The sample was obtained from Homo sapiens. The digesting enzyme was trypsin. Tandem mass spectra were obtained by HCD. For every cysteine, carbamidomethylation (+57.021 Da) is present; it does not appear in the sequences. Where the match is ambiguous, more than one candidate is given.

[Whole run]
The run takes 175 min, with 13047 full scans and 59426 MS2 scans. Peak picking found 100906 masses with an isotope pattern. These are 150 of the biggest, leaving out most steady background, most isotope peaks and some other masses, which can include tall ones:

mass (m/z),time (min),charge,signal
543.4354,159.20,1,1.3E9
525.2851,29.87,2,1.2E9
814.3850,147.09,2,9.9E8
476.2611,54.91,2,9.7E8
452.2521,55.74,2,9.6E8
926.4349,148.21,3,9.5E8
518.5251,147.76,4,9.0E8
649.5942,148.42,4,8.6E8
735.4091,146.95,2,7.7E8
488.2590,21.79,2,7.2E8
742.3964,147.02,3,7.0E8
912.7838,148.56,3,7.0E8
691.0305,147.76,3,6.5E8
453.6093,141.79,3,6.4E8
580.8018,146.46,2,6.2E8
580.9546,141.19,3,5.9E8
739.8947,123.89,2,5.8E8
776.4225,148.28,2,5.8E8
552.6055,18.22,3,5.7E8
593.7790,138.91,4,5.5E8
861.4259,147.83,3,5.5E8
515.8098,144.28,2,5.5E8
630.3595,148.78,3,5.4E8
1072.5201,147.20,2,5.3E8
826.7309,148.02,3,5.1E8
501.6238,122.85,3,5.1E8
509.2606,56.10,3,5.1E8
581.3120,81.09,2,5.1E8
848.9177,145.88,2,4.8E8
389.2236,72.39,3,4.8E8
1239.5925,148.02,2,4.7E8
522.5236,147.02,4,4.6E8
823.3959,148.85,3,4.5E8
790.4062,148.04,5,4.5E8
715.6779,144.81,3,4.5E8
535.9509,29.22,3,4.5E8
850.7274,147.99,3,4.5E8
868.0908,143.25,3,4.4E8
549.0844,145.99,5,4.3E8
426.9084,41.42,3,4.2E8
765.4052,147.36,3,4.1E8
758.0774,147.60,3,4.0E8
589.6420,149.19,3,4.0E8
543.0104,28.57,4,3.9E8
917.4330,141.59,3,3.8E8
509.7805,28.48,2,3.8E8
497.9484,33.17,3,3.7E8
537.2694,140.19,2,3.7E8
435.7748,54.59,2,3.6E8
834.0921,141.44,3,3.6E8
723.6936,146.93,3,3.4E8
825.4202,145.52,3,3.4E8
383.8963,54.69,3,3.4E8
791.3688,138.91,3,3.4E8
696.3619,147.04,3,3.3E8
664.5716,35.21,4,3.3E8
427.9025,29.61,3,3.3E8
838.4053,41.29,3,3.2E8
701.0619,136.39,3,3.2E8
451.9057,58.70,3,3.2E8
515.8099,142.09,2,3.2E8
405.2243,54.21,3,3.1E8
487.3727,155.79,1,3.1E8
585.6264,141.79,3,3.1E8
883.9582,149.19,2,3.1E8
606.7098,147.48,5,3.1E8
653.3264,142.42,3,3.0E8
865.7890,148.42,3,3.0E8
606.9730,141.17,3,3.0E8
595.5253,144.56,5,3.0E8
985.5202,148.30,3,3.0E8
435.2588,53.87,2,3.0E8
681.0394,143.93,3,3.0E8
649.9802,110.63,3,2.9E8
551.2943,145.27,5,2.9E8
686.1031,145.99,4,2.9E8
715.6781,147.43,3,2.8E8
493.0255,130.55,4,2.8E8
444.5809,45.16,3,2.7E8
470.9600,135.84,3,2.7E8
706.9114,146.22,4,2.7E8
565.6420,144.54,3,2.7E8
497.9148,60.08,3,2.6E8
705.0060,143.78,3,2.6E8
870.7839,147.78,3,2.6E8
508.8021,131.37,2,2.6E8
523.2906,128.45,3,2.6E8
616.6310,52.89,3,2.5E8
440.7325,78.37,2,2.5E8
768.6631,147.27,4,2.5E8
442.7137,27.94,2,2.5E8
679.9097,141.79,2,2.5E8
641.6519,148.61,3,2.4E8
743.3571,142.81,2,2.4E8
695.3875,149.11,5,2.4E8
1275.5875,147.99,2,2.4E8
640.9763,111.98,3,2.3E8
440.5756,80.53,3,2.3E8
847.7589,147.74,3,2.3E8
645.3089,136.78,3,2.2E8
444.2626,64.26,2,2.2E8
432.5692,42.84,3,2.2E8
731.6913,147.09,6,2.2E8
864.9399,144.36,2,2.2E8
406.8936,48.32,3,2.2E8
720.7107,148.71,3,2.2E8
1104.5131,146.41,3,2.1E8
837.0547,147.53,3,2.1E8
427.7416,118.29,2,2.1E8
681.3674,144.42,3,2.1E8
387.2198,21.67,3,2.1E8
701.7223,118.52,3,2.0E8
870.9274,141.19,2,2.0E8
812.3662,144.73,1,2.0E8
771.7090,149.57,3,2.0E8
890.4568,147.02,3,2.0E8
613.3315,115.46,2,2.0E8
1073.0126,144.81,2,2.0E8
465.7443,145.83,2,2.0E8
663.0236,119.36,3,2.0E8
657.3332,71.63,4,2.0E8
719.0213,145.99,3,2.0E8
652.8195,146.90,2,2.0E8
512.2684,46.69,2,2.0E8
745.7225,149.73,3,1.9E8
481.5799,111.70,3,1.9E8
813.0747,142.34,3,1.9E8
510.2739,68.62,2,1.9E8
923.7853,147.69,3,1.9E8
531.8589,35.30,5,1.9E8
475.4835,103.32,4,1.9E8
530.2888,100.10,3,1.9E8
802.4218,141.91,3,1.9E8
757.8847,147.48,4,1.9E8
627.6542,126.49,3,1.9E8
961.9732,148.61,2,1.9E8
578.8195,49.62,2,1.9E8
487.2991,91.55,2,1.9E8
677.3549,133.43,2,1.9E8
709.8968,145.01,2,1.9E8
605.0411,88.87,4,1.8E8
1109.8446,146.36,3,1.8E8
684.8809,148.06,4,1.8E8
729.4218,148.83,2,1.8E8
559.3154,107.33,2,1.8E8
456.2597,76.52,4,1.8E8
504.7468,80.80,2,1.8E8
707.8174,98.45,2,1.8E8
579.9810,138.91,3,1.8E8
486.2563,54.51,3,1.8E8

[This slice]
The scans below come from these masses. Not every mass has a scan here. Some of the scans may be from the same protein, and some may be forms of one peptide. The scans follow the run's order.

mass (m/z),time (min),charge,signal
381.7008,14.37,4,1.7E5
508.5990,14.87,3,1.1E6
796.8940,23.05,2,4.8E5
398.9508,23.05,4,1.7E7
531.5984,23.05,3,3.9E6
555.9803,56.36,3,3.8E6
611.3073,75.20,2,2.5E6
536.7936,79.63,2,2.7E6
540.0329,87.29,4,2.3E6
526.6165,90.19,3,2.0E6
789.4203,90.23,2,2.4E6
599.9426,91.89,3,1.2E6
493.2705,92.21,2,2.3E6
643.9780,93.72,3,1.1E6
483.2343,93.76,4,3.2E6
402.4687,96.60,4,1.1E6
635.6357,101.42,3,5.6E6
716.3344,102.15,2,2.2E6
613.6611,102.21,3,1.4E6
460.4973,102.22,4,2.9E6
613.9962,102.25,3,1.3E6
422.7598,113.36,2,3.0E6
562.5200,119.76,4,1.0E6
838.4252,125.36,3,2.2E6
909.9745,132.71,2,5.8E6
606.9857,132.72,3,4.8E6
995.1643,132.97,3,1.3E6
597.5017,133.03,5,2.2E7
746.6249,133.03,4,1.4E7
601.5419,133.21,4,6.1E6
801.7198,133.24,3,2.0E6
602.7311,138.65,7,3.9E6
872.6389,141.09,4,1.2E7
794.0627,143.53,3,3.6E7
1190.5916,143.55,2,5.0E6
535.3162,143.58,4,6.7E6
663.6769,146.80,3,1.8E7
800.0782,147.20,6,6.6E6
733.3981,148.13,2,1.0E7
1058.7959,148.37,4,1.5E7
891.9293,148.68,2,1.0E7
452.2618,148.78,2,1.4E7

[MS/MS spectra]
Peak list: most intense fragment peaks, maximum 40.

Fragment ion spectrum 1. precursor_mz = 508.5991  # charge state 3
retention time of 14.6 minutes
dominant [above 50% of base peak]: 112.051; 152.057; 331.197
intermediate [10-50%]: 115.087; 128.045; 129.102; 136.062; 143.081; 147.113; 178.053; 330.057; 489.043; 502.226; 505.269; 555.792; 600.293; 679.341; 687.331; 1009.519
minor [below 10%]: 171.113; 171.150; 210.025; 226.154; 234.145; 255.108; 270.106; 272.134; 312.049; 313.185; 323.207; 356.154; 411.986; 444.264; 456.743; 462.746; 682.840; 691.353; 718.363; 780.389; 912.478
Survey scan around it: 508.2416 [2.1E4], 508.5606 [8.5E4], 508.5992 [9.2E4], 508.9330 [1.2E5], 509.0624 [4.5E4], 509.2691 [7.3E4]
Fragment ions: y1 +K at 147.113, y2 +S at 234.145, y3 +P at 331.197, y6 +PGD at 600.293, y7 +S at 687.331, y9 +PK at 912.478, y9^2+ at 456.743, y10^2+ +P at 505.269, y11^2+ +T at 555.792, y13^2+ +NR[+0.9840] at 691.353, b2 +AA at 143.081, b9^2+ at 462.746, y1-H2O at 129.102, y3-H2O at 313.185, y13-NH3^2+ at 682.840, y14-NH3^2+ at 718.363, a2 at 115.087, internal PGD at 270.106, internal PPK at 323.207
Peptide: AANR[+0.9840]TPPKSPGDPSK [favoured]; else AAN[+0.9840]RTPPKSPGDPSK [outside chance]

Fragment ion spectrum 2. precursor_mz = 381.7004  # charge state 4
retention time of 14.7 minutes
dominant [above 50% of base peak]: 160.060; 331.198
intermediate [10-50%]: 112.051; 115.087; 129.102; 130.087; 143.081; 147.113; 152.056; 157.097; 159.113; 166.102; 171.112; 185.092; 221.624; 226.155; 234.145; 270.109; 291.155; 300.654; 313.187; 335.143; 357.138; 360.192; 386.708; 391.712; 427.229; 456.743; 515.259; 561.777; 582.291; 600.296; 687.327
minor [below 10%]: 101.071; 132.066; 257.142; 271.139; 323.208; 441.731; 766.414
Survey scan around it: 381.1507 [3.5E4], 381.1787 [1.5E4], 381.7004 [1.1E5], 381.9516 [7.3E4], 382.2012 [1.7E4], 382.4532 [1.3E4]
Fragment ions: y1 +K at 147.113, y2 +S at 234.145, y3 +P at 331.198, y3^2+ at 166.102, y6 +PGD at 600.296, y6^2+ at 300.654, y7 +S at 687.327, y9^2+ +PK at 456.743, b2 +AA at 143.081, b5 +N[+0.9840]RT at 515.259, b11^3+ at 360.192, y1-H2O at 129.102, y1-NH3 at 130.087, y3-H2O at 313.187, y3-H2O^2+ at 157.097, y6-H2O at 582.291, a2 at 115.087, internal SP at 185.092, internal PK at 226.155, internal PGD at 270.109, internal PPK at 323.208, internal SPGD at 357.138
Peptide: AAN[+0.9840]RTPPKSPGDPSK [probable]

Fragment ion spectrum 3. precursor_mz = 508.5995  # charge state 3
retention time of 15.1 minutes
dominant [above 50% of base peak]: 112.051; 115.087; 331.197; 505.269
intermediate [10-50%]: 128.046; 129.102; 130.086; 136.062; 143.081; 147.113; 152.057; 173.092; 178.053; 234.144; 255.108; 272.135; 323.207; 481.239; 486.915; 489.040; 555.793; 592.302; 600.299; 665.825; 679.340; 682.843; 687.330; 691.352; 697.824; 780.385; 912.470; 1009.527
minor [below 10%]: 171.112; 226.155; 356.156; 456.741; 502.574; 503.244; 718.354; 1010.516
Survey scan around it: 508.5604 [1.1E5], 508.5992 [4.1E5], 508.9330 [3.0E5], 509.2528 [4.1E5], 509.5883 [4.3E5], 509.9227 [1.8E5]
The same neutral mass as scan 2, in a different charge state and at about the same time. A modification may sit on another residue here, which would move the fragments between the two sites. Shared peaks include scan 2's b2, y1, y2, y3, y6, y7 and y9^2+.
Fragment ions: y1 +K at 147.113, y2 +S at 234.144, y3 +P at 331.197, y5 +GD at 503.244, y6 +P at 600.299, y7 +S at 687.330, y9 +PK at 912.470, y9^2+ at 456.741, y10 +P at 1009.527, y10^2+ at 505.269, y11^2+ +T at 555.793, y13^2+ +NR[+0.9840] at 691.352, b2 +AA at 143.081, y1-H2O at 129.102, y1-NH3 at 130.086, y13-NH3^2+ at 682.843, y14-NH3^2+ at 718.354, a2 at 115.087, internal PK at 226.155, internal NR[+0.9840] at 272.135, internal PPK at 323.207
Peptide: AANR[+0.9840]TPPKSPGDPSK [probable]

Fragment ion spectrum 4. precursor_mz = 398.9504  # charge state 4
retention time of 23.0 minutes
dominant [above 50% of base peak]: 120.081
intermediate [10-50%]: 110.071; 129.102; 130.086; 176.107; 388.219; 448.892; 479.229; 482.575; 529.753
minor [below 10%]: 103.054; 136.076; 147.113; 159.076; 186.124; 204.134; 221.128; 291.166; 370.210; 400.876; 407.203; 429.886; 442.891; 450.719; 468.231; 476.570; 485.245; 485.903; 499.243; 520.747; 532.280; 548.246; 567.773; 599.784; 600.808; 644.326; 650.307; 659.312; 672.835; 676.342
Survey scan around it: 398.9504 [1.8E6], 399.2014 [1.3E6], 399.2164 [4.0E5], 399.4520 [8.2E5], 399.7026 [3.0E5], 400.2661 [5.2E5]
Fragment ions: y1 +K at 147.113, y2 +G at 204.134, y3 +S at 291.166, y4 +P at 388.219, y8^2+ at 468.231, y9^2+ +K at 532.280, y10^2+ +H at 600.808, y10^3+ at 400.876, y11^2+ +S at 644.326, y11^3+ at 429.886, y12^2+ +G at 672.835, y12^3+ at 448.892, y13^3+ +T at 482.575, y1-H2O at 129.102, y1-NH3 at 130.086, y2-H2O at 186.124, y4-H2O at 370.210, a2 at 221.128, internal TG at 159.076, internal ERFD at 548.246, immonium H at 110.071, immonium F at 120.081
Peptide: FTGSHKERFDPSGK [secure]

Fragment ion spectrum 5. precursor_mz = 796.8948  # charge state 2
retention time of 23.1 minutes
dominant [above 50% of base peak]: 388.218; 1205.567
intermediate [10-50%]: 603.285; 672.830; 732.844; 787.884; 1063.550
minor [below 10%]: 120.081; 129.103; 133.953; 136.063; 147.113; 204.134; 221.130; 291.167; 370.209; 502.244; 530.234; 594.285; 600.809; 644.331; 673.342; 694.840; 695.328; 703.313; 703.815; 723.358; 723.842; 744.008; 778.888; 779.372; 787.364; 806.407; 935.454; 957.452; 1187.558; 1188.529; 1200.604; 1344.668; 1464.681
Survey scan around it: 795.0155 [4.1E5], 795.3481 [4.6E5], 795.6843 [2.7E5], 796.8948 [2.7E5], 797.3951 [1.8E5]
Same neutral mass as scan 4, in a different charge state and at about the same time. Recurring here: that scan's y1, y2, y3, y4, y10^2+, y11^2+ and y12^2+.
Fragment ions: y1 +K at 147.113, y2 +G at 204.134, y3 +S at 291.167, y4 +P at 388.218, y7 +RFD at 806.407, y8 +E at 935.454, y9 +K at 1063.550, y10 +H at 1200.604, y10^2+ at 600.809, y11^2+ +S at 644.331, y12 +G at 1344.668, y12^2+ at 672.830, y13^2+ +T at 723.358, b5 at 530.234, b7 +KE at 787.364, b10 +RFD at 1205.567, b10^2+ at 603.285, b12^2+ +PS at 695.328, b13^2+ +G at 723.842, y1-H2O at 129.103, y4-H2O at 370.209, b10-H2O at 1187.558, b10-NH3 at 1188.529, b10-H2O^2+ at 594.285, a2 at 221.130, precursor-H2O^2+ at 787.884, immonium F at 120.081
Peptide: FTGSHKERFDPSGK [secure]

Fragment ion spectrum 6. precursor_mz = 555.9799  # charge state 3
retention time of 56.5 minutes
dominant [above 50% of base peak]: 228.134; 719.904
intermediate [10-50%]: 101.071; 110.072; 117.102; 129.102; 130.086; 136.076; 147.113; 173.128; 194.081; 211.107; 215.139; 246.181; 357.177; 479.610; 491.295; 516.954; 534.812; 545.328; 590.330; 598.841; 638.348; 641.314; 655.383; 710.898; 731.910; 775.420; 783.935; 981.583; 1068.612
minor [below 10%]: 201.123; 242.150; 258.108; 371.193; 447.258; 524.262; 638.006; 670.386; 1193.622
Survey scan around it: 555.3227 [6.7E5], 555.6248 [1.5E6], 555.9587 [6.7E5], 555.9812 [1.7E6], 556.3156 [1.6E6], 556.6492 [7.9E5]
Fragment ions: y1 +K at 147.113, y2 +V at 246.181, y3^2+ +V at 173.128, y9 at 981.583, y9^2+ at 491.295, y10 +S at 1068.612, y10^2+ at 534.812, y11^2+ +Q at 598.841, y12^2+ +L at 655.383, y13^2+ +E at 719.904, y14^2+ +Q at 783.935, b2 +VQ at 228.134, b3 +E at 357.177, b11 at 1193.622, y1-H2O at 129.102, y1-NH3 at 130.086, y11-NH3^2+ at 590.330, y13-H2O^2+ at 710.898, y14-NH3^2+ at 775.420, b2-NH3 at 211.107, internal LQ at 242.150, internal QE at 258.108, internal QEL at 371.193, immonium Q at 101.071
Peptide: VQELQSPPRASQVVK [secure]

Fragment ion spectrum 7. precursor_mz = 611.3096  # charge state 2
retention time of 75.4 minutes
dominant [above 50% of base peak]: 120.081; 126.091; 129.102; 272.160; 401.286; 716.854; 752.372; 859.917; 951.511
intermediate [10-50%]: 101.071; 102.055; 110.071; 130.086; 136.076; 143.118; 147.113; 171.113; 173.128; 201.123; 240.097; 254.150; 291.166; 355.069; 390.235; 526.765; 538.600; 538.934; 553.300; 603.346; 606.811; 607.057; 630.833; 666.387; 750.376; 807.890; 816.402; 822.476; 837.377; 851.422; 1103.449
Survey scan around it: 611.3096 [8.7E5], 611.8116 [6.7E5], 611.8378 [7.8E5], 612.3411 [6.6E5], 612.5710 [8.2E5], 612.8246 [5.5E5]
Fragment ions: y1 +K at 147.113, y3 +GS at 291.166, y8 at 837.377, b2 +GL at 171.113, b3 +T at 272.160, y1-H2O at 129.102, y1-NH3 at 130.086, b3-H2O at 254.150, a2 at 143.118, immonium E at 102.055
Peptide: GLTLGVETCGSK [probable]

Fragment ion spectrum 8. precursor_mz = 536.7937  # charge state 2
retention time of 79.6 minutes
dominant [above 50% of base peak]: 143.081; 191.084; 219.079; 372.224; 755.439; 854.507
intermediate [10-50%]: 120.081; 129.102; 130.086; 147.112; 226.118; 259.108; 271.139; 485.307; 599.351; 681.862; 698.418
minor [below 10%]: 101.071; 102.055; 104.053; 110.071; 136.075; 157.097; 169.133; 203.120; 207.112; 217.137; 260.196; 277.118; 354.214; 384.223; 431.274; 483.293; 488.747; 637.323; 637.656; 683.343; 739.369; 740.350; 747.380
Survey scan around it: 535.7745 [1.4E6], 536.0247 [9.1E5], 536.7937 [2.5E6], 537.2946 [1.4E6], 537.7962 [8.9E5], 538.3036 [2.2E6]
Fragment ions: y1 +K at 147.112, y3 +PQ at 372.224, y4 +L at 485.307, y5 +N at 599.351, y6 +V at 698.418, y7 +G at 755.439, y8 +V at 854.507, b2 +SM at 219.079, y1-H2O at 129.102, y1-NH3 at 130.086, y3-H2O at 354.214, a2 at 191.084, internal VG at 157.097, internal PQ at 226.118, internal GVN at 271.139, internal GVNL at 384.223, immonium Q at 101.071, immonium M at 104.053
Peptide: SMVGVNLPQK [secure]

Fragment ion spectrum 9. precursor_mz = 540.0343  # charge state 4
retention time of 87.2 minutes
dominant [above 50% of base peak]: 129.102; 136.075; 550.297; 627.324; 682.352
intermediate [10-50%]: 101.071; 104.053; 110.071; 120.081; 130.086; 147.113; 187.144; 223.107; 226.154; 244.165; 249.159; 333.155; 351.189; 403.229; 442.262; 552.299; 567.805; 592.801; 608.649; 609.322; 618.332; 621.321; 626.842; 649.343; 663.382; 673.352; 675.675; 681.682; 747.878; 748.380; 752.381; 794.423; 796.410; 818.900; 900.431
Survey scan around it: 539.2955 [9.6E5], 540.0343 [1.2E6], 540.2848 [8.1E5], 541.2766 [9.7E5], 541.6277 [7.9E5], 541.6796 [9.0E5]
Fragment ions: y1 +K at 147.113, y4 +NAA at 403.229, y5 +F at 550.297, y6 +I at 663.382, y7 +M at 794.423, b11^2+ at 567.805, b12^2+ +T at 618.332, b13^2+ +Q at 682.352, b14^2+ +M at 747.878, y1-H2O at 129.102, y1-NH3 at 130.086, b12-H2O^2+ at 609.322, b13-H2O^2+ at 673.352, internal FNA at 333.155, immonium Q at 101.071, immonium M at 104.053, immonium H at 110.071, immonium F at 120.081, b14^2+ 13C at 748.380
Peptide: GRVKLPSHSDGTQMIFNAAK [probable]

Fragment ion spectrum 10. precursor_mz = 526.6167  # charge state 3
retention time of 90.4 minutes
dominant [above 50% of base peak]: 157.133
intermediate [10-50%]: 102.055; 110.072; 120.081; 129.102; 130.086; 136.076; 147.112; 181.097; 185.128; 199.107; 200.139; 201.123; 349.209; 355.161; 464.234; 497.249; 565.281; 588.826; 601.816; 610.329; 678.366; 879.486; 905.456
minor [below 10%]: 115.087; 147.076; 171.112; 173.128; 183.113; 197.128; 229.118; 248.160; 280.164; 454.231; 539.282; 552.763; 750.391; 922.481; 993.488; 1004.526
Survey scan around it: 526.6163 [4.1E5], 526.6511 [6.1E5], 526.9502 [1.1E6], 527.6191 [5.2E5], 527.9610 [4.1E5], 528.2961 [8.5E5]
Fragment ions: y1 +K at 147.112, y2 +T at 248.160, y3 +T at 349.209, y4 +D at 464.234, y5 +T at 565.281, y6 +L at 678.366, y8 +SR[+0.9840] at 922.481, y11^2+ +PTV at 610.329, b2 +AI at 185.128, y1-H2O at 129.102, y1-NH3 at 130.086, y8-NH3 at 905.456, y9-NH3 at 1004.526, y11-NH3^2+ at 601.816, b6-H2O at 539.282, a2 at 157.133, internal PT-CO at 171.112, internal IS-CO at 173.128, internal PT-H2O at 181.097, internal IS-H2O at 183.113, internal PT at 199.107, internal IS at 201.123
Peptide: AISSPTVSR[+0.9840]LTDTTK [probable]

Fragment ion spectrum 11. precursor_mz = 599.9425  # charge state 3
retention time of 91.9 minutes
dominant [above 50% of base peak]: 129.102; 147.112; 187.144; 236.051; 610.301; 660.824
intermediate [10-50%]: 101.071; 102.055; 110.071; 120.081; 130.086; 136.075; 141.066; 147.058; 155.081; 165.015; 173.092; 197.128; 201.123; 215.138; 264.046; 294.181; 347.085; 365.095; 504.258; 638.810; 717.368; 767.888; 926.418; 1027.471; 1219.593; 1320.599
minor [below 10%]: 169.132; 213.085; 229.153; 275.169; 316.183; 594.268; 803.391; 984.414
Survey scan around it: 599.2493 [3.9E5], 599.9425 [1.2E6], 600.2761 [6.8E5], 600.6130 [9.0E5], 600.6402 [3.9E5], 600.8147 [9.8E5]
Fragment ions: none
Peptide: not identified

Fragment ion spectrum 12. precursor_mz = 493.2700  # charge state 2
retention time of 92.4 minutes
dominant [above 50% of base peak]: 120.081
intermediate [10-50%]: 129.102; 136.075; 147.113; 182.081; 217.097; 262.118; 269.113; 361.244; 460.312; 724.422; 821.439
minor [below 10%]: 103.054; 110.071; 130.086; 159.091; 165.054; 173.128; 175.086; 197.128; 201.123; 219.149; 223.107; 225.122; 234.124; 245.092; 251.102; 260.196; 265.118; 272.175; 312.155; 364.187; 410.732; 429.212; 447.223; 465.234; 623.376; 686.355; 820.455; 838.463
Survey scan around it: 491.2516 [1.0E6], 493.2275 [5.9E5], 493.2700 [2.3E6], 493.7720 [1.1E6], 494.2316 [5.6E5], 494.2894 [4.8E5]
Fragment ions: y1 +K at 147.113, y2 +L at 260.196, y3 +T at 361.244, y4 +V at 460.312, y5 +Y at 623.376, y6 +T at 724.422, y7 +N at 838.463, b2 +FN at 262.118, y1-H2O at 129.102, y1-NH3 at 130.086, y7-H2O at 820.455, y7-NH3 at 821.439, y7-H2O^2+ at 410.732, b2-NH3 at 245.092, a2 at 234.124, internal VT-CO at 173.128, internal VT at 201.123, internal TY at 265.118, internal TYV at 364.187, internal TYVT at 465.234, immonium F at 120.081, immonium Y at 136.075
Peptide: FNTYVTLK [secure]

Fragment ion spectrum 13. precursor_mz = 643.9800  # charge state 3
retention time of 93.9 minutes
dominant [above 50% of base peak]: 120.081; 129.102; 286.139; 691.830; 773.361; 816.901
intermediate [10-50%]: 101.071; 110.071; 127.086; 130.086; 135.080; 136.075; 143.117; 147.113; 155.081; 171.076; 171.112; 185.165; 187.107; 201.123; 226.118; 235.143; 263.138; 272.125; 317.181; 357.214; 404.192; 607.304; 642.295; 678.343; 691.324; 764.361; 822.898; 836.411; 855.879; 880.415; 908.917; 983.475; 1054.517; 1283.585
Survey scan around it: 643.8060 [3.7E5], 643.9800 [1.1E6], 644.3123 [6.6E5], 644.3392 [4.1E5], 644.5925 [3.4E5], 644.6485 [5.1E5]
Fragment ions: y5 at 607.304, y6 +A at 678.343, y8 +GT at 836.411, y9 +F at 983.475, y10 +A at 1054.517, y12 +ND at 1283.585, y12^2+ at 642.295, y13^2+ +V at 691.830, y14^2+ +Y at 773.361, y15^2+ +V at 822.898, y16^2+ +D at 880.415, y17^2+ +G at 908.917, b2 +LG at 171.112, b3 +D at 286.139, y14-H2O^2+ at 764.361, a2 at 143.117, internal VY-CO at 235.143, internal VY at 263.138, internal GDV at 272.125, immonium H at 110.071, immonium F at 120.081, immonium Y at 136.075
Peptide: LGDVYVNDAFGTAHRAHS [secure]

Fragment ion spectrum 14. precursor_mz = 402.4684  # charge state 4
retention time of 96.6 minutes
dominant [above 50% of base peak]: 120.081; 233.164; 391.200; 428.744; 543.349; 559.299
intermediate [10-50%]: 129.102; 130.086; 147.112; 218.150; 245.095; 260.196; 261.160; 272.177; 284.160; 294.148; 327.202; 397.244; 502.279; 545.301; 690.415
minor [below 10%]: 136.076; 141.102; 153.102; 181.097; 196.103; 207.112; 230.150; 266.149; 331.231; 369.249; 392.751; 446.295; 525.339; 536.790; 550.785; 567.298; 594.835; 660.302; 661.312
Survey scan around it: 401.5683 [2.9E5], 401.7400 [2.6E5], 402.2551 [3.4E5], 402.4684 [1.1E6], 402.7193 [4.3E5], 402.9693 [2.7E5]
Fragment ions: y1 +K at 147.112, y2 +M[+15.9949] at 294.148, y3 +P at 391.200, y3^2+ at 196.103, b7^2+ at 428.744, b8^2+ +F at 502.279, b9^2+ +N at 559.299, y1-H2O at 129.102, y1-NH3 at 130.086, y2-CH4SO at 230.150, y3-CH4SO at 327.202, b2-NH3^2+ at 120.081, b9-NH3^2+ at 550.785, internal PM[+15.9949] at 245.095
Peptide: RVVMRVDFNVPM[+15.9949]K [secure]

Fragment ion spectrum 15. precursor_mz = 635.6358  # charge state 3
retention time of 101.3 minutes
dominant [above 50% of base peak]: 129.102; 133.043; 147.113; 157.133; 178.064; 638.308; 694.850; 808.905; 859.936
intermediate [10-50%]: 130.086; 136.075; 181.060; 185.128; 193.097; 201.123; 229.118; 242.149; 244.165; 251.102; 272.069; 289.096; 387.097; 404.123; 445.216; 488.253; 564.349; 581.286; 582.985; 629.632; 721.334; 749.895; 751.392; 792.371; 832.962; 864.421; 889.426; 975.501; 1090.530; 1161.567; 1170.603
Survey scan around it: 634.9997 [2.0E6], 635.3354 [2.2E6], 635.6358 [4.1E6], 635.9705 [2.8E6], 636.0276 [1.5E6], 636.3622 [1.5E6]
Fragment ions: y1 +K at 147.113, y8 at 975.501, y8^2+ at 488.253, y9 +D at 1090.530, y10 +A at 1161.567, y10^2+ at 581.286, y11^2+ +N at 638.308, y12^2+ +L at 694.850, y13^2+ +L at 751.392, y14^2+ +D at 808.905, b2 +CQ at 289.096, b3 +D at 404.123, y1-H2O at 129.102, y1-NH3 at 130.086, y15-NH3^2+ at 864.421, b2-NH3 at 272.069, b3-NH3 at 387.097, a1 at 133.043, precursor-H2O^3+ at 629.632, internal DL-CO at 201.123, internal DL at 229.118, internal LQ at 242.149
Peptide: CQDLLNADCLQRAAEK [secure]

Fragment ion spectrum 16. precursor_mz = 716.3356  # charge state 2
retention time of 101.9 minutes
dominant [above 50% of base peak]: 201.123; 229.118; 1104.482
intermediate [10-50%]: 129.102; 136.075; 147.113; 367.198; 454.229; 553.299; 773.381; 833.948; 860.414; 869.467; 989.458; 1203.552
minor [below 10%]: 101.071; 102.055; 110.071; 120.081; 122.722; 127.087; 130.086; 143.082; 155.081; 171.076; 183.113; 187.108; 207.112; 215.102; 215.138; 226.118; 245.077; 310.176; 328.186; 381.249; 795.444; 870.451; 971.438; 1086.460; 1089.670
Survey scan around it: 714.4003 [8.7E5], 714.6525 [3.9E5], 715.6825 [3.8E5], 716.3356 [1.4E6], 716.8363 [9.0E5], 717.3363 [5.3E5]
Fragment ions: y1 +K at 147.113, y2 +Y at 310.176, y3 +G at 367.198, y4 +S at 454.229, y5 +V at 553.299, y7 +GY at 773.381, y8 +S at 860.414, y9 +E at 989.458, y10 +D at 1104.482, y11 +V at 1203.552, b2 +DL at 229.118, b3 +V at 328.186, y1-H2O at 129.102, y1-NH3 at 130.086, y9-H2O at 971.438, a2 at 201.123, internal VS at 187.108, internal VD at 215.102, internal DE at 245.077, immonium E at 102.055, immonium Y at 136.075
Peptide: DLVDESGYVSGYK [secure]

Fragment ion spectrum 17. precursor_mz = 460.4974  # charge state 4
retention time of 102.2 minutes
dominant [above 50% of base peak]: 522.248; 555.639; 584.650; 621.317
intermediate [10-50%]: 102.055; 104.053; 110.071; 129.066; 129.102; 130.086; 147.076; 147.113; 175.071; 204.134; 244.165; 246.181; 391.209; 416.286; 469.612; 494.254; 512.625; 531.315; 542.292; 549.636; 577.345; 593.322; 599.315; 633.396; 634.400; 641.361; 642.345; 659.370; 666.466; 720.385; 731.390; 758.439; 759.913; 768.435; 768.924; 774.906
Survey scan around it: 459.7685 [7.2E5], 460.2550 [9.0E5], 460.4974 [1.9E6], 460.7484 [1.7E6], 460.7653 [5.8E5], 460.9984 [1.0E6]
Fragment ions: y1 +K at 147.113, y2 +G at 204.134, y12^3+ at 469.612, y13^2+ +E at 768.435, y13^3+ at 512.625, y14^3+ +E at 555.639, y15^3+ +S at 584.650, b2 +SS at 175.071, y1-H2O at 129.102, y1-NH3 at 130.086, a2 at 147.076, immonium E at 102.055, immonium H at 110.071
Peptide: SSEEAVREVHRLIEGK [probable]

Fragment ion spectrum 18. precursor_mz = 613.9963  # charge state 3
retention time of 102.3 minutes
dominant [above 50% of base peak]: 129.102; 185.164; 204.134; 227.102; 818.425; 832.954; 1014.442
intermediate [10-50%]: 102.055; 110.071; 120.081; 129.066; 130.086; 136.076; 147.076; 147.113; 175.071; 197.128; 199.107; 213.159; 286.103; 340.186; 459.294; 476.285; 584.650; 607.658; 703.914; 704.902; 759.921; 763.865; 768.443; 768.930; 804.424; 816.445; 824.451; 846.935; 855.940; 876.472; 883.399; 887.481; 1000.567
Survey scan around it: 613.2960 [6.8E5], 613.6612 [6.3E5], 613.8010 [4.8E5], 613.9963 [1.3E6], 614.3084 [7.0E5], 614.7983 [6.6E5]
Fragment ions: y1 +K at 147.113, y2 +G at 204.134, y8^2+ at 476.285, y12^2+ at 703.914, y13^2+ +E at 768.443, y14^2+ +E at 832.954, y15^2+ +S at 876.472, y15^3+ at 584.650, b2 +SS at 175.071, b14^2+ at 818.425, b15^2+ +G at 846.935, y1-H2O at 129.102, y1-NH3 at 130.086, y13-NH3^2+ at 759.921, b3-H2O at 286.103, a2 at 147.076, precursor-H2O^3+ at 607.658, immonium E at 102.055, immonium H at 110.071
Peptide: SSEEAVREVHRLIEGK as its M+1 isotope [probable]

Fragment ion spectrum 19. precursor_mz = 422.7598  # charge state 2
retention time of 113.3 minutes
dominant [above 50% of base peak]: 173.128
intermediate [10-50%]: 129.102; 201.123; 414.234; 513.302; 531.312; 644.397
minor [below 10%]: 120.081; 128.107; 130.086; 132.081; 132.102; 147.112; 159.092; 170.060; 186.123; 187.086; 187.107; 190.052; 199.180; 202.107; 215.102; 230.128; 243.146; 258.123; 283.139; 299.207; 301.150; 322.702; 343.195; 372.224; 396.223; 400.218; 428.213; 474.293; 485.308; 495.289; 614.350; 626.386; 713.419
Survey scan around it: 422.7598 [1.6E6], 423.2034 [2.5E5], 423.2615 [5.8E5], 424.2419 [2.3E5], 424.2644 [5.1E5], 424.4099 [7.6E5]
Fragment ions: y1 +L at 132.102, y4 +KDV at 474.293, y5 +G at 531.312, y6 +L at 644.397, y6^2+ at 322.702, b2 +SL at 201.123, b6 at 614.350, b7 +V at 713.419, y5-H2O at 513.302, y6-H2O at 626.386, a2 at 173.128, internal GK at 186.123, internal DV-CO at 187.107, internal DV at 215.102, internal LGK at 299.207, internal GKD at 301.150, internal KDV at 343.195, internal GKDV at 400.218, internal LGKD at 414.234
Peptide: SLLGKDVL [secure]

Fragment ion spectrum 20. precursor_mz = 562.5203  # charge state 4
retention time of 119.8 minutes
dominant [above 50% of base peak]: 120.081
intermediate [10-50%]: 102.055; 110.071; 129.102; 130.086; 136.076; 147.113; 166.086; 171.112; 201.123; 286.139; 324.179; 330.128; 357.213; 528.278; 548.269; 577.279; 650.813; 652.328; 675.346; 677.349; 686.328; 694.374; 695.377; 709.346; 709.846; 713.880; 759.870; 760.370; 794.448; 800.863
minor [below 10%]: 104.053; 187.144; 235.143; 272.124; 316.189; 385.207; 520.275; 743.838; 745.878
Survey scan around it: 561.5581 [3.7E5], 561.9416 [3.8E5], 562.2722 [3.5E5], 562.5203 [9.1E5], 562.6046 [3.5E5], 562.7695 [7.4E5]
Compared with scan 13, this peptide measures about 317.13 Da heavier. Recurring here: scan 13's b2 and b3. Shifted by that mass, divided by the ion's charge: that scan's y12^2+ to 800.863 (y15^2+ here).
Fragment ions: y11^2+ at 577.279, y12^2+ +F at 650.813, y13^2+ +A at 686.328, y14^2+ +D at 743.838, y15^2+ +N at 800.863, b2 +LG at 171.112, b3 +D at 286.139, b4 +V at 385.207, b5 +Y at 548.269, a4 at 357.213, a5 at 520.275, internal GDV at 272.124, immonium M at 104.053, immonium H at 110.071, immonium F at 120.081, immonium Y at 136.076
Peptide: LGDVYVNDAFGTAHRAHSSMV [probable]

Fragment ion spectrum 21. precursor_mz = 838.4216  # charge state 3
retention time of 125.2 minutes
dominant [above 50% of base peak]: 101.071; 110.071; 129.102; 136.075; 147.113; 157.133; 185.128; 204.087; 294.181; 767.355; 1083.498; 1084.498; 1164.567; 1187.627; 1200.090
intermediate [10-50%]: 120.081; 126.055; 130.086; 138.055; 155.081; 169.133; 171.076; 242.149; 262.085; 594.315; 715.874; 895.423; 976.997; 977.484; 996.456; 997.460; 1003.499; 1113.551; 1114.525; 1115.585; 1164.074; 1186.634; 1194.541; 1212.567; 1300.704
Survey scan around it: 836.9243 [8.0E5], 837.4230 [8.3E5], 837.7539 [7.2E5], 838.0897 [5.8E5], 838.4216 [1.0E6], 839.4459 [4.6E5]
Fragment ions: y1 +K at 147.113, y2 +F at 294.181, y6 at 767.355, y7 +Q at 895.423, y8 +T at 996.456, y9 +S at 1083.498, y17^2+ at 976.997, y19^2+ +CL at 1113.551, y20^2+ +T at 1164.074, b2 +IA at 185.128, b10 at 1115.585, b11 +A at 1186.634, y1-H2O at 129.102, y1-NH3 at 130.086, y10-H2O at 1194.541, a2 at 157.133, internal TC at 262.085, immonium Q at 101.071, immonium F at 120.081, y8 13C at 997.460, y9 13C at 1084.498, y20^2+ 13C at 1164.567
Peptide: IATCLELRSAALQ[+0.9840]STQSQEEFK as its M+2 isotope [favoured]; else IATCLELRSAALQSTQSQEEFK as its M+3 isotope [outside chance]

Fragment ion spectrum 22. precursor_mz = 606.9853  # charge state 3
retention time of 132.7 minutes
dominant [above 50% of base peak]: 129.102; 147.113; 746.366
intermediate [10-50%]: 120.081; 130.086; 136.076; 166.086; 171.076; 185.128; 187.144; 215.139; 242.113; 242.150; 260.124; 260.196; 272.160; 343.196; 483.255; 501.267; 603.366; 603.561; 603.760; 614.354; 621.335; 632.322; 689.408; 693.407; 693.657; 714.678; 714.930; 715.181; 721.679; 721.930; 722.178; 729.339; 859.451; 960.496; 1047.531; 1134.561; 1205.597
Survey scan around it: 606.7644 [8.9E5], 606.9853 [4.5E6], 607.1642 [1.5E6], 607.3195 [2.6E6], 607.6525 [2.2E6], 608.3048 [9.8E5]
Fragment ions: y1 +K at 147.113, y2 +L at 260.196, y5 +NEE at 632.322, y6 +N at 746.366, y9 +STL at 1047.531, y10 +S at 1134.561, y11 +A at 1205.597, b3 +AGI at 242.150, b4 +T at 343.196, b6 +SA at 501.267, b7 +L at 614.354, b10 +ASS at 859.451, b11 +T at 960.496, y1-H2O at 129.102, y1-NH3 at 130.086, y6-NH3 at 729.339, b6-H2O at 483.255, internal AL at 185.128, internal IT-CO at 187.144, internal IT at 215.139, internal TSA-H2O at 242.113, internal TSA at 260.124, internal GIT at 272.160
Peptide: AGITSALASSTLNNEELK [secure]

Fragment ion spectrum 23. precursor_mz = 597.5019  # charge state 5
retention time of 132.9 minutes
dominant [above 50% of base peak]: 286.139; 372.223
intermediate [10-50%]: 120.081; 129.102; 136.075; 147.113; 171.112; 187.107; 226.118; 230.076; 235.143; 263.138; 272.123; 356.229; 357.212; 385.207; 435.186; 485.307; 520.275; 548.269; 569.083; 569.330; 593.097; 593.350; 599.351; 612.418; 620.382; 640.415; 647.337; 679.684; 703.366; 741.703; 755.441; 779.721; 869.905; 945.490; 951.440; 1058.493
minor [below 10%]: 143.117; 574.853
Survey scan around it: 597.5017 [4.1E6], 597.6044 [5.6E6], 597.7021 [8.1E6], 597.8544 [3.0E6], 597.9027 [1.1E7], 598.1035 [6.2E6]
Compared with scan 20, the neutral mass is about 736.42 Da heavier. Recurring here: that scan's b2, b3, b4 and b5. Moved by the same mass, divided by the ion's charge: scan 20's y11^2+ to 945.490 (y18^2+ here).
Fragment ions: y1 +K at 147.113, y3 +PQ at 372.223, y4 +L at 485.307, y5 +N at 599.351, y7 +GV at 755.441, y18^2+ at 945.490, y19^3+ +F at 679.684, y20^3+ +A at 703.366, y21^3+ +D at 741.703, y22^3+ +N at 779.721, b2 +LG at 171.112, b3 +D at 286.139, b4 +V at 385.207, b5 +Y at 548.269, b6 +V at 647.337, y1-H2O at 129.102, a2 at 143.117, a4 at 357.212, a5 at 520.275, internal PQ at 226.118, internal ND at 230.076, internal VY-CO at 235.143, internal VY at 263.138, internal GDV at 272.123, internal GDVY at 435.186, immonium F at 120.081, immonium Y at 136.075
Peptide: LGDVYVNDAFGTAHRAHSSMVGVNLPQK [secure]

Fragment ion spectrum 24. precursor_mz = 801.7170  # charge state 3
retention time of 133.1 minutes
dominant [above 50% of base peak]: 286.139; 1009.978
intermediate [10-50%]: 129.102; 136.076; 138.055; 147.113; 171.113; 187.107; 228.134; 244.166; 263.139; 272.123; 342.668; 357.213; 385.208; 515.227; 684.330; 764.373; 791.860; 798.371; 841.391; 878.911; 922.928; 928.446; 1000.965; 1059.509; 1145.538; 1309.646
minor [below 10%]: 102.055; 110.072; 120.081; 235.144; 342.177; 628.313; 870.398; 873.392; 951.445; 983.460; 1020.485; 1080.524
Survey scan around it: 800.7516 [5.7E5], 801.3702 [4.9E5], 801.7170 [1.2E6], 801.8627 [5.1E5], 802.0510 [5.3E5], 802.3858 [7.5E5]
Compared with scan 20, the neutral mass is about 156.08 Da heavier. Recurring here: that scan's b2, b3 and b4. Moved by the same mass, divided by the ion's charge: scan 20's y13^2+ to 764.373 (y15^2+ here), y15^2+ to 878.911 (y17^2+ here).
Fragment ions: y10 at 1080.524, y13 +GTA at 1309.646, y15^2+ +AF at 764.373, y17^2+ +ND at 878.911, y18^2+ +V at 928.446, y19^2+ +Y at 1009.978, y20^2+ +V at 1059.509, y22^2+ +GD at 1145.538, b2 +LG at 171.113, b3 +D at 286.139, b4 +V at 385.208, y17-NH3^2+ at 870.398, y19-H2O^2+ at 1000.965, a4 at 357.213, internal VY-CO at 235.144, internal VY at 263.139, internal GDV at 272.123, immonium H at 110.072, immonium F at 120.081, immonium Y at 136.076
Peptide: LGDVYVNDAFGTAHRAHSSMVGV [probable]

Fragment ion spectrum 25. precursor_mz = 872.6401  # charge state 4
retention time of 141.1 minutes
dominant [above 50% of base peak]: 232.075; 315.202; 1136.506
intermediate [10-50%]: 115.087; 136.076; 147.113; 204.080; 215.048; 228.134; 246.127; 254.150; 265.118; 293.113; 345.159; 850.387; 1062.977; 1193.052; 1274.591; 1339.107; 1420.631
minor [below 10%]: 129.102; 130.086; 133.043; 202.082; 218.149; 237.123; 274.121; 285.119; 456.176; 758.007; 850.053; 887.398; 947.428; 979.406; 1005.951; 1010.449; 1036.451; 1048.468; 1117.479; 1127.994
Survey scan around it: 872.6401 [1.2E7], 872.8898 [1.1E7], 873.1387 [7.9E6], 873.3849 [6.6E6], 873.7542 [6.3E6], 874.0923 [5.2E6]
Fragment ions: y1 +K at 147.113, y2 +A at 218.149, y3 +P at 315.202, y16^2+ at 1005.951, y17^2+ +N at 1062.977, y18^2+ +F at 1136.506, y18^3+ at 758.007, y19^2+ +I at 1193.052, y20^2+ +Y at 1274.591, y20^3+ at 850.053, y21^2+ +E at 1339.107, y22^2+ +Y at 1420.631, y22^3+ at 947.428, b2 +AC at 232.075, b3 +L at 345.159, y1-H2O at 129.102, y1-NH3 at 130.086, y18-NH3^2+ at 1127.994, a2 at 204.080, internal NS at 202.082, internal LN at 228.134, internal TY-CO at 237.123, internal CL-CO at 246.127, internal TY at 265.118, internal CL at 274.121, internal YE at 293.113, internal YEY at 456.176, immonium C(cam) at 133.043, immonium Y at 136.076, y20^3+ 13C at 850.387
Peptide: ACLNSTYEYIFNNCHELYSREYQTDPAK as its M+1 isotope [probable]

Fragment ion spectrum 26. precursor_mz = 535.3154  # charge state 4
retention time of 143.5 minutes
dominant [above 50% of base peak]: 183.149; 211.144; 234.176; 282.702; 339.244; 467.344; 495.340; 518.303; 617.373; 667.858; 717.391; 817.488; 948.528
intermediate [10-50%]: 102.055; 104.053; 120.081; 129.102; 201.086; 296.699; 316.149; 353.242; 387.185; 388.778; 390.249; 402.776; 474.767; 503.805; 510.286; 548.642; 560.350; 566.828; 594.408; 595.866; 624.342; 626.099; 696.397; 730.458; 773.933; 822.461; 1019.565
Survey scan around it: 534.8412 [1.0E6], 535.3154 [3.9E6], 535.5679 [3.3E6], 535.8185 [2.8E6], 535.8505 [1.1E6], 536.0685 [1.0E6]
Fragment ions: y3 +SRK at 390.249, y4 +Q at 518.303, y5 +V at 617.373, y6 +L at 730.458, y7 +S at 817.488, y8 +M at 948.528, y8^2+ at 474.767, y9 +A at 1019.565, y9^2+ at 510.286, y10^2+ +L at 566.828, y11^2+ +D at 624.342, y12^2+ +S at 667.858, y13^2+ +V at 717.391, y14^2+ +L at 773.933, y15^2+ +P at 822.461, y15^3+ at 548.642, b4 at 495.340, b5^2+ +P at 296.699, b6^2+ +L at 353.242, b7^2+ +V at 402.776, b9^2+ +SD at 503.805, b10^2+ +L at 560.350, b11^2+ +A at 595.866, y1-H2O at 129.102, a4 at 467.344, internal PI-CO at 183.149, internal PI at 211.144, internal SDL at 316.149, internal SDLA at 387.185, immonium M at 104.053
Peptide: RKPIPLVSDLAMSLVQSRK [secure]

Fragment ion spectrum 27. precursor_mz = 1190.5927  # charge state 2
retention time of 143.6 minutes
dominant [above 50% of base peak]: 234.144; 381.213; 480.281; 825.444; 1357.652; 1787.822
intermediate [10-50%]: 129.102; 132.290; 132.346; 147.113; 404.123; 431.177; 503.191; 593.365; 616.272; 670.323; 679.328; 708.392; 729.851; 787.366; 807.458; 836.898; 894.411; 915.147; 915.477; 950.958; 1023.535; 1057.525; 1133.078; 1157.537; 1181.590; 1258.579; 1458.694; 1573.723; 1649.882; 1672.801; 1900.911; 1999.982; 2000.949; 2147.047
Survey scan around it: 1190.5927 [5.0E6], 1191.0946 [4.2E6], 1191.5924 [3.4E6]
Fragment ions: y1 +K at 147.113, y2 +S at 234.144, y3 +F at 381.213, y4 +V at 480.281, y5 +I at 593.365, y6 +D at 708.392, y7 +V at 807.458, y9 +TD at 1023.535, y15 at 1649.882, y15^2+ at 825.444, y20^2+ at 1133.078, b3 +DCQ at 404.123, b4 +V at 503.191, b5 +I at 616.272, b10 at 1157.537, b11 +T at 1258.579, b12 +V at 1357.652, b12^2+ at 679.328, b13 +T at 1458.694, b13^2+ at 729.851, b14 +D at 1573.723, b14^2+ at 787.366, b15 +V at 1672.801, b15^2+ at 836.898, b16 +D at 1787.822, b16^2+ at 894.411, b17 +I at 1900.911, b17^2+ at 950.958, b18 +V at 1999.982, b19 +F at 2147.047, y1-H2O at 129.102, b12-H2O^2+ at 670.323, precursor-H2O^2+ at 1181.590, internal TDVD at 431.177
Peptide: DCQVIDGRNVTVTDVDIVFSK [secure]

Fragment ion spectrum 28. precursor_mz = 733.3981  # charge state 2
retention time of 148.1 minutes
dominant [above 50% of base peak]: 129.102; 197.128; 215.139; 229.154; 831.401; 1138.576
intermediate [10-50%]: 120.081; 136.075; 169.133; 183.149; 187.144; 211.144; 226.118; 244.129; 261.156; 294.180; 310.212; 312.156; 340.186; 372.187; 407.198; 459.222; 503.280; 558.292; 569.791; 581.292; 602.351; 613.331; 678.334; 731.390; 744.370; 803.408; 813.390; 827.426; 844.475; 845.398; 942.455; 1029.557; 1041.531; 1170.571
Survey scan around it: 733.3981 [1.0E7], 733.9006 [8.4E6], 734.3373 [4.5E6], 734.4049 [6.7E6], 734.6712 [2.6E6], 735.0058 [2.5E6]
Fragment ions: y2 +KF at 294.180, y5 +TAD at 581.292, y7 +FV at 827.426, y8 +D at 942.455, y9 +V at 1041.531, y10 +P at 1138.576, y10^2+ at 569.791, b2 +IT at 215.139, b2-H2O at 197.128, b3-H2O at 310.212, a2 at 187.144, internal PVD at 312.156, internal PVDF at 459.222, internal PVDFV at 558.292, immonium F at 120.081
Peptide: ITLPVDFVTADKF [secure]

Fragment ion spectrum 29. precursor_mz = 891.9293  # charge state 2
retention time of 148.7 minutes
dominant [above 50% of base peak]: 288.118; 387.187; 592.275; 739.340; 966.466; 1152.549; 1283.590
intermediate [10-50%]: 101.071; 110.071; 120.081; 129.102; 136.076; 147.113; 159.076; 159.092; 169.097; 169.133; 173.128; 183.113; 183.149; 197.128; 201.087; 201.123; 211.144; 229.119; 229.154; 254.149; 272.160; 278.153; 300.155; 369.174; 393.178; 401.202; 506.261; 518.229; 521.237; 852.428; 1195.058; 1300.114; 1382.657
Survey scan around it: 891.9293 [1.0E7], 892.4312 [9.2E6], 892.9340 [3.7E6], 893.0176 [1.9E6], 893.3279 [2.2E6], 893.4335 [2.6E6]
Fragment ions: y1 +K at 147.113, y2 +M at 278.153, y3 +D at 393.178, y4 +Q at 521.237, y5 +A at 592.275, y6 +F at 739.340, y7 +L at 852.428, y8 +N at 966.466, y9 +W at 1152.549, y10 +M at 1283.590, y11 +V at 1382.657, b2 +IS at 201.123, b3 +A at 272.160, b4 +E at 401.202, y1-H2O at 129.102, b2-H2O at 183.113, b3-H2O at 254.149, a2 at 173.128, internal SA at 159.076, internal AE at 201.087, internal EV at 229.119, internal SAE at 288.118, internal AEV at 300.155, internal SAEV at 387.187, immonium Q at 101.071, immonium F at 120.081, immonium W at 159.092
Peptide: ISAEVMWNLFAQDMK [secure]

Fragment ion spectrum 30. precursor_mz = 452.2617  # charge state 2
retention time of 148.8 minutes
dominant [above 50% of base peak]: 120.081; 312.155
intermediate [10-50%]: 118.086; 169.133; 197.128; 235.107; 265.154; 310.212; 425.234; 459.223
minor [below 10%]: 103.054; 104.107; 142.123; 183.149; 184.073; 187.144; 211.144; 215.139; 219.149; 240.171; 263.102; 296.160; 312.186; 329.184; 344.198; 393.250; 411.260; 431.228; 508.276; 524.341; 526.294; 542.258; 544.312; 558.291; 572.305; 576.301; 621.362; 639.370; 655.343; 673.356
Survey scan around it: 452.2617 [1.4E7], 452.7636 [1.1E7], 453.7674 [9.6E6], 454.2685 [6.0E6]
Against scan 28, the neutral mass is about 562.27 Da lighter. The peaks in common include scan 28's b2. Moved by the same mass: that scan's y7 to 265.154 (y2 here), y10 to 576.301 (y5 here).
Fragment ions: y1 +V at 118.086, y2 +F at 265.154, y5 +PVD at 576.301, b2 +IT at 215.139, b5 +LPV at 524.341, b6 +D at 639.370, y5-H2O at 558.291, b2-H2O at 197.128, b3-H2O at 310.212, b6-H2O at 621.362, a2 at 187.144, internal LP-CO at 183.149, internal LP at 211.144, internal DF-CO at 235.107, internal DF at 263.102, internal PVD at 312.155, internal TLPV at 411.260, internal PVDF at 459.223, immonium F at 120.081
Peptide: ITLPVDFV [secure]

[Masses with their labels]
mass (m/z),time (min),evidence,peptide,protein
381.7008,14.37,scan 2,AAN[+0.9840]RTPPKSPGDPSK,TPPP
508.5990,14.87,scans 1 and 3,AANR[+0.9840]TPPKSPGDPSK,TPPP
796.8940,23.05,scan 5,FTGSHKERFDPSGK,TPPP
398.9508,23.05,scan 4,FTGSHKERFDPSGK,TPPP
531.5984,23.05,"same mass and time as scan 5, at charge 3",FTGSHKERFDPSGK,TPPP
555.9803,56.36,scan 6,VQELQSPPRASQVVK,UNC13A (or a close relative)
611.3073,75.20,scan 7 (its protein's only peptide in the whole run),GLTLGVETCGSK,MTNAP1 (rests on one peptide)
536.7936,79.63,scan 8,SMVGVNLPQK,PGK1
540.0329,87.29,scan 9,GRVKLPSHSDGTQMIFNAAK,UNC13A
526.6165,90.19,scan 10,AISSPTVSR[+0.9840]LTDTTK,TPPP
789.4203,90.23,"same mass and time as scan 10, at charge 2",AISSPTVSR[+0.9840]LTDTTK,TPPP
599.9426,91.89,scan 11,unknown,-
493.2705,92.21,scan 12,FNTYVTLK,UNC13A (or a close relative)
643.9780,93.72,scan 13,LGDVYVNDAFGTAHRAHS,PGK1 (or a close relative)
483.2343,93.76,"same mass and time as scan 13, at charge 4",LGDVYVNDAFGTAHRAHS,PGK1 (or a close relative)
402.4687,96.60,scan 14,RVVMRVDFNVPM[+15.9949]K,PGK1
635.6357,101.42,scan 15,CQDLLNADCLQRAAEK,UNC13A (or a close relative)
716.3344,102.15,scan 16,DLVDESGYVSGYK,TPPP
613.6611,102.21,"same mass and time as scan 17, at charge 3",SSEEAVREVHRLIEGK,TPPP
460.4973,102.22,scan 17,SSEEAVREVHRLIEGK,TPPP
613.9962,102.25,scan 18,SSEEAVREVHRLIEGK as its M+1 isotope,TPPP
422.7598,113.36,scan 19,SLLGKDVL,PGK1 (or a close relative)
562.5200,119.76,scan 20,LGDVYVNDAFGTAHRAHSSMV,PGK1 (or a close relative)
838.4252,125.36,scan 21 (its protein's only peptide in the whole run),IATCLELRSAALQ[+0.9840]STQSQEEFK as its M+2 isotope (uncertain),AIDA (rests on one peptide)
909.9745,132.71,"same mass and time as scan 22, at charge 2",AGITSALASSTLNNEELK,UNC13A
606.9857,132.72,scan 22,AGITSALASSTLNNEELK,UNC13A
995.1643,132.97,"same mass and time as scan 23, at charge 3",LGDVYVNDAFGTAHRAHSSMVGVNLPQK,PGK1
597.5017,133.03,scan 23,LGDVYVNDAFGTAHRAHSSMVGVNLPQK,PGK1
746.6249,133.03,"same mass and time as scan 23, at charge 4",LGDVYVNDAFGTAHRAHSSMVGVNLPQK,PGK1
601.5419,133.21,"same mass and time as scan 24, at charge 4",LGDVYVNDAFGTAHRAHSSMVGV,PGK1 (or a close relative)
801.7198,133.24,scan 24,LGDVYVNDAFGTAHRAHSSMVGV,PGK1 (or a close relative)
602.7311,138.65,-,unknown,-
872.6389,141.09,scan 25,ACLNSTYEYIFNNCHELYSREYQTDPAK as its M+1 isotope,UNC13A
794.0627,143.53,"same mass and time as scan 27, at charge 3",DCQVIDGRNVTVTDVDIVFSK,TPPP
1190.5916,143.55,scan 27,DCQVIDGRNVTVTDVDIVFSK,TPPP
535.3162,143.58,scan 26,RKPIPLVSDLAMSLVQSRK,UNC13A
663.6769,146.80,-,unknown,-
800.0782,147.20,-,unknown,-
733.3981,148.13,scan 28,ITLPVDFVTADKF,PGK1
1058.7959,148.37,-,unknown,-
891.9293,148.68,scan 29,ISAEVMWNLFAQDMK,UNC13A
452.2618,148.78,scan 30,ITLPVDFV,PGK1

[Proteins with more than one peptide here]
- Scans 1, 2, 3, 4, 5, 10, 16, 17, 18 and 27: 6 peptides of Tubulin polymerization-promoting protein (TPPP, O94811). These scans cover residues 10-24, 82-102, 132-147, 157-185 and 194-206 of its 219 residues.
- Scans 6, 9, 12, 15, 22, 25, 26 and 29: 8 peptides of Protein unc-13 homolog A (UNC13A, Q9UPW8). These scans cover residues 20-27, 497-533, 595-610, 983-997, 1002-1029, 1082-1096 and 1415-1434 of its 1703 residues. 3 of the peptides could also come from a close relative.
- Scans 8, 13, 14, 19, 20, 23, 24, 28 and 30: 9 peptides of Phosphoglycerate kinase 1 (PGK1, P00558). These scans cover residues 18-30, 87-94, 157-184 and 280-292 of its 417 residues. 4 of the peptides could also come from a close relative.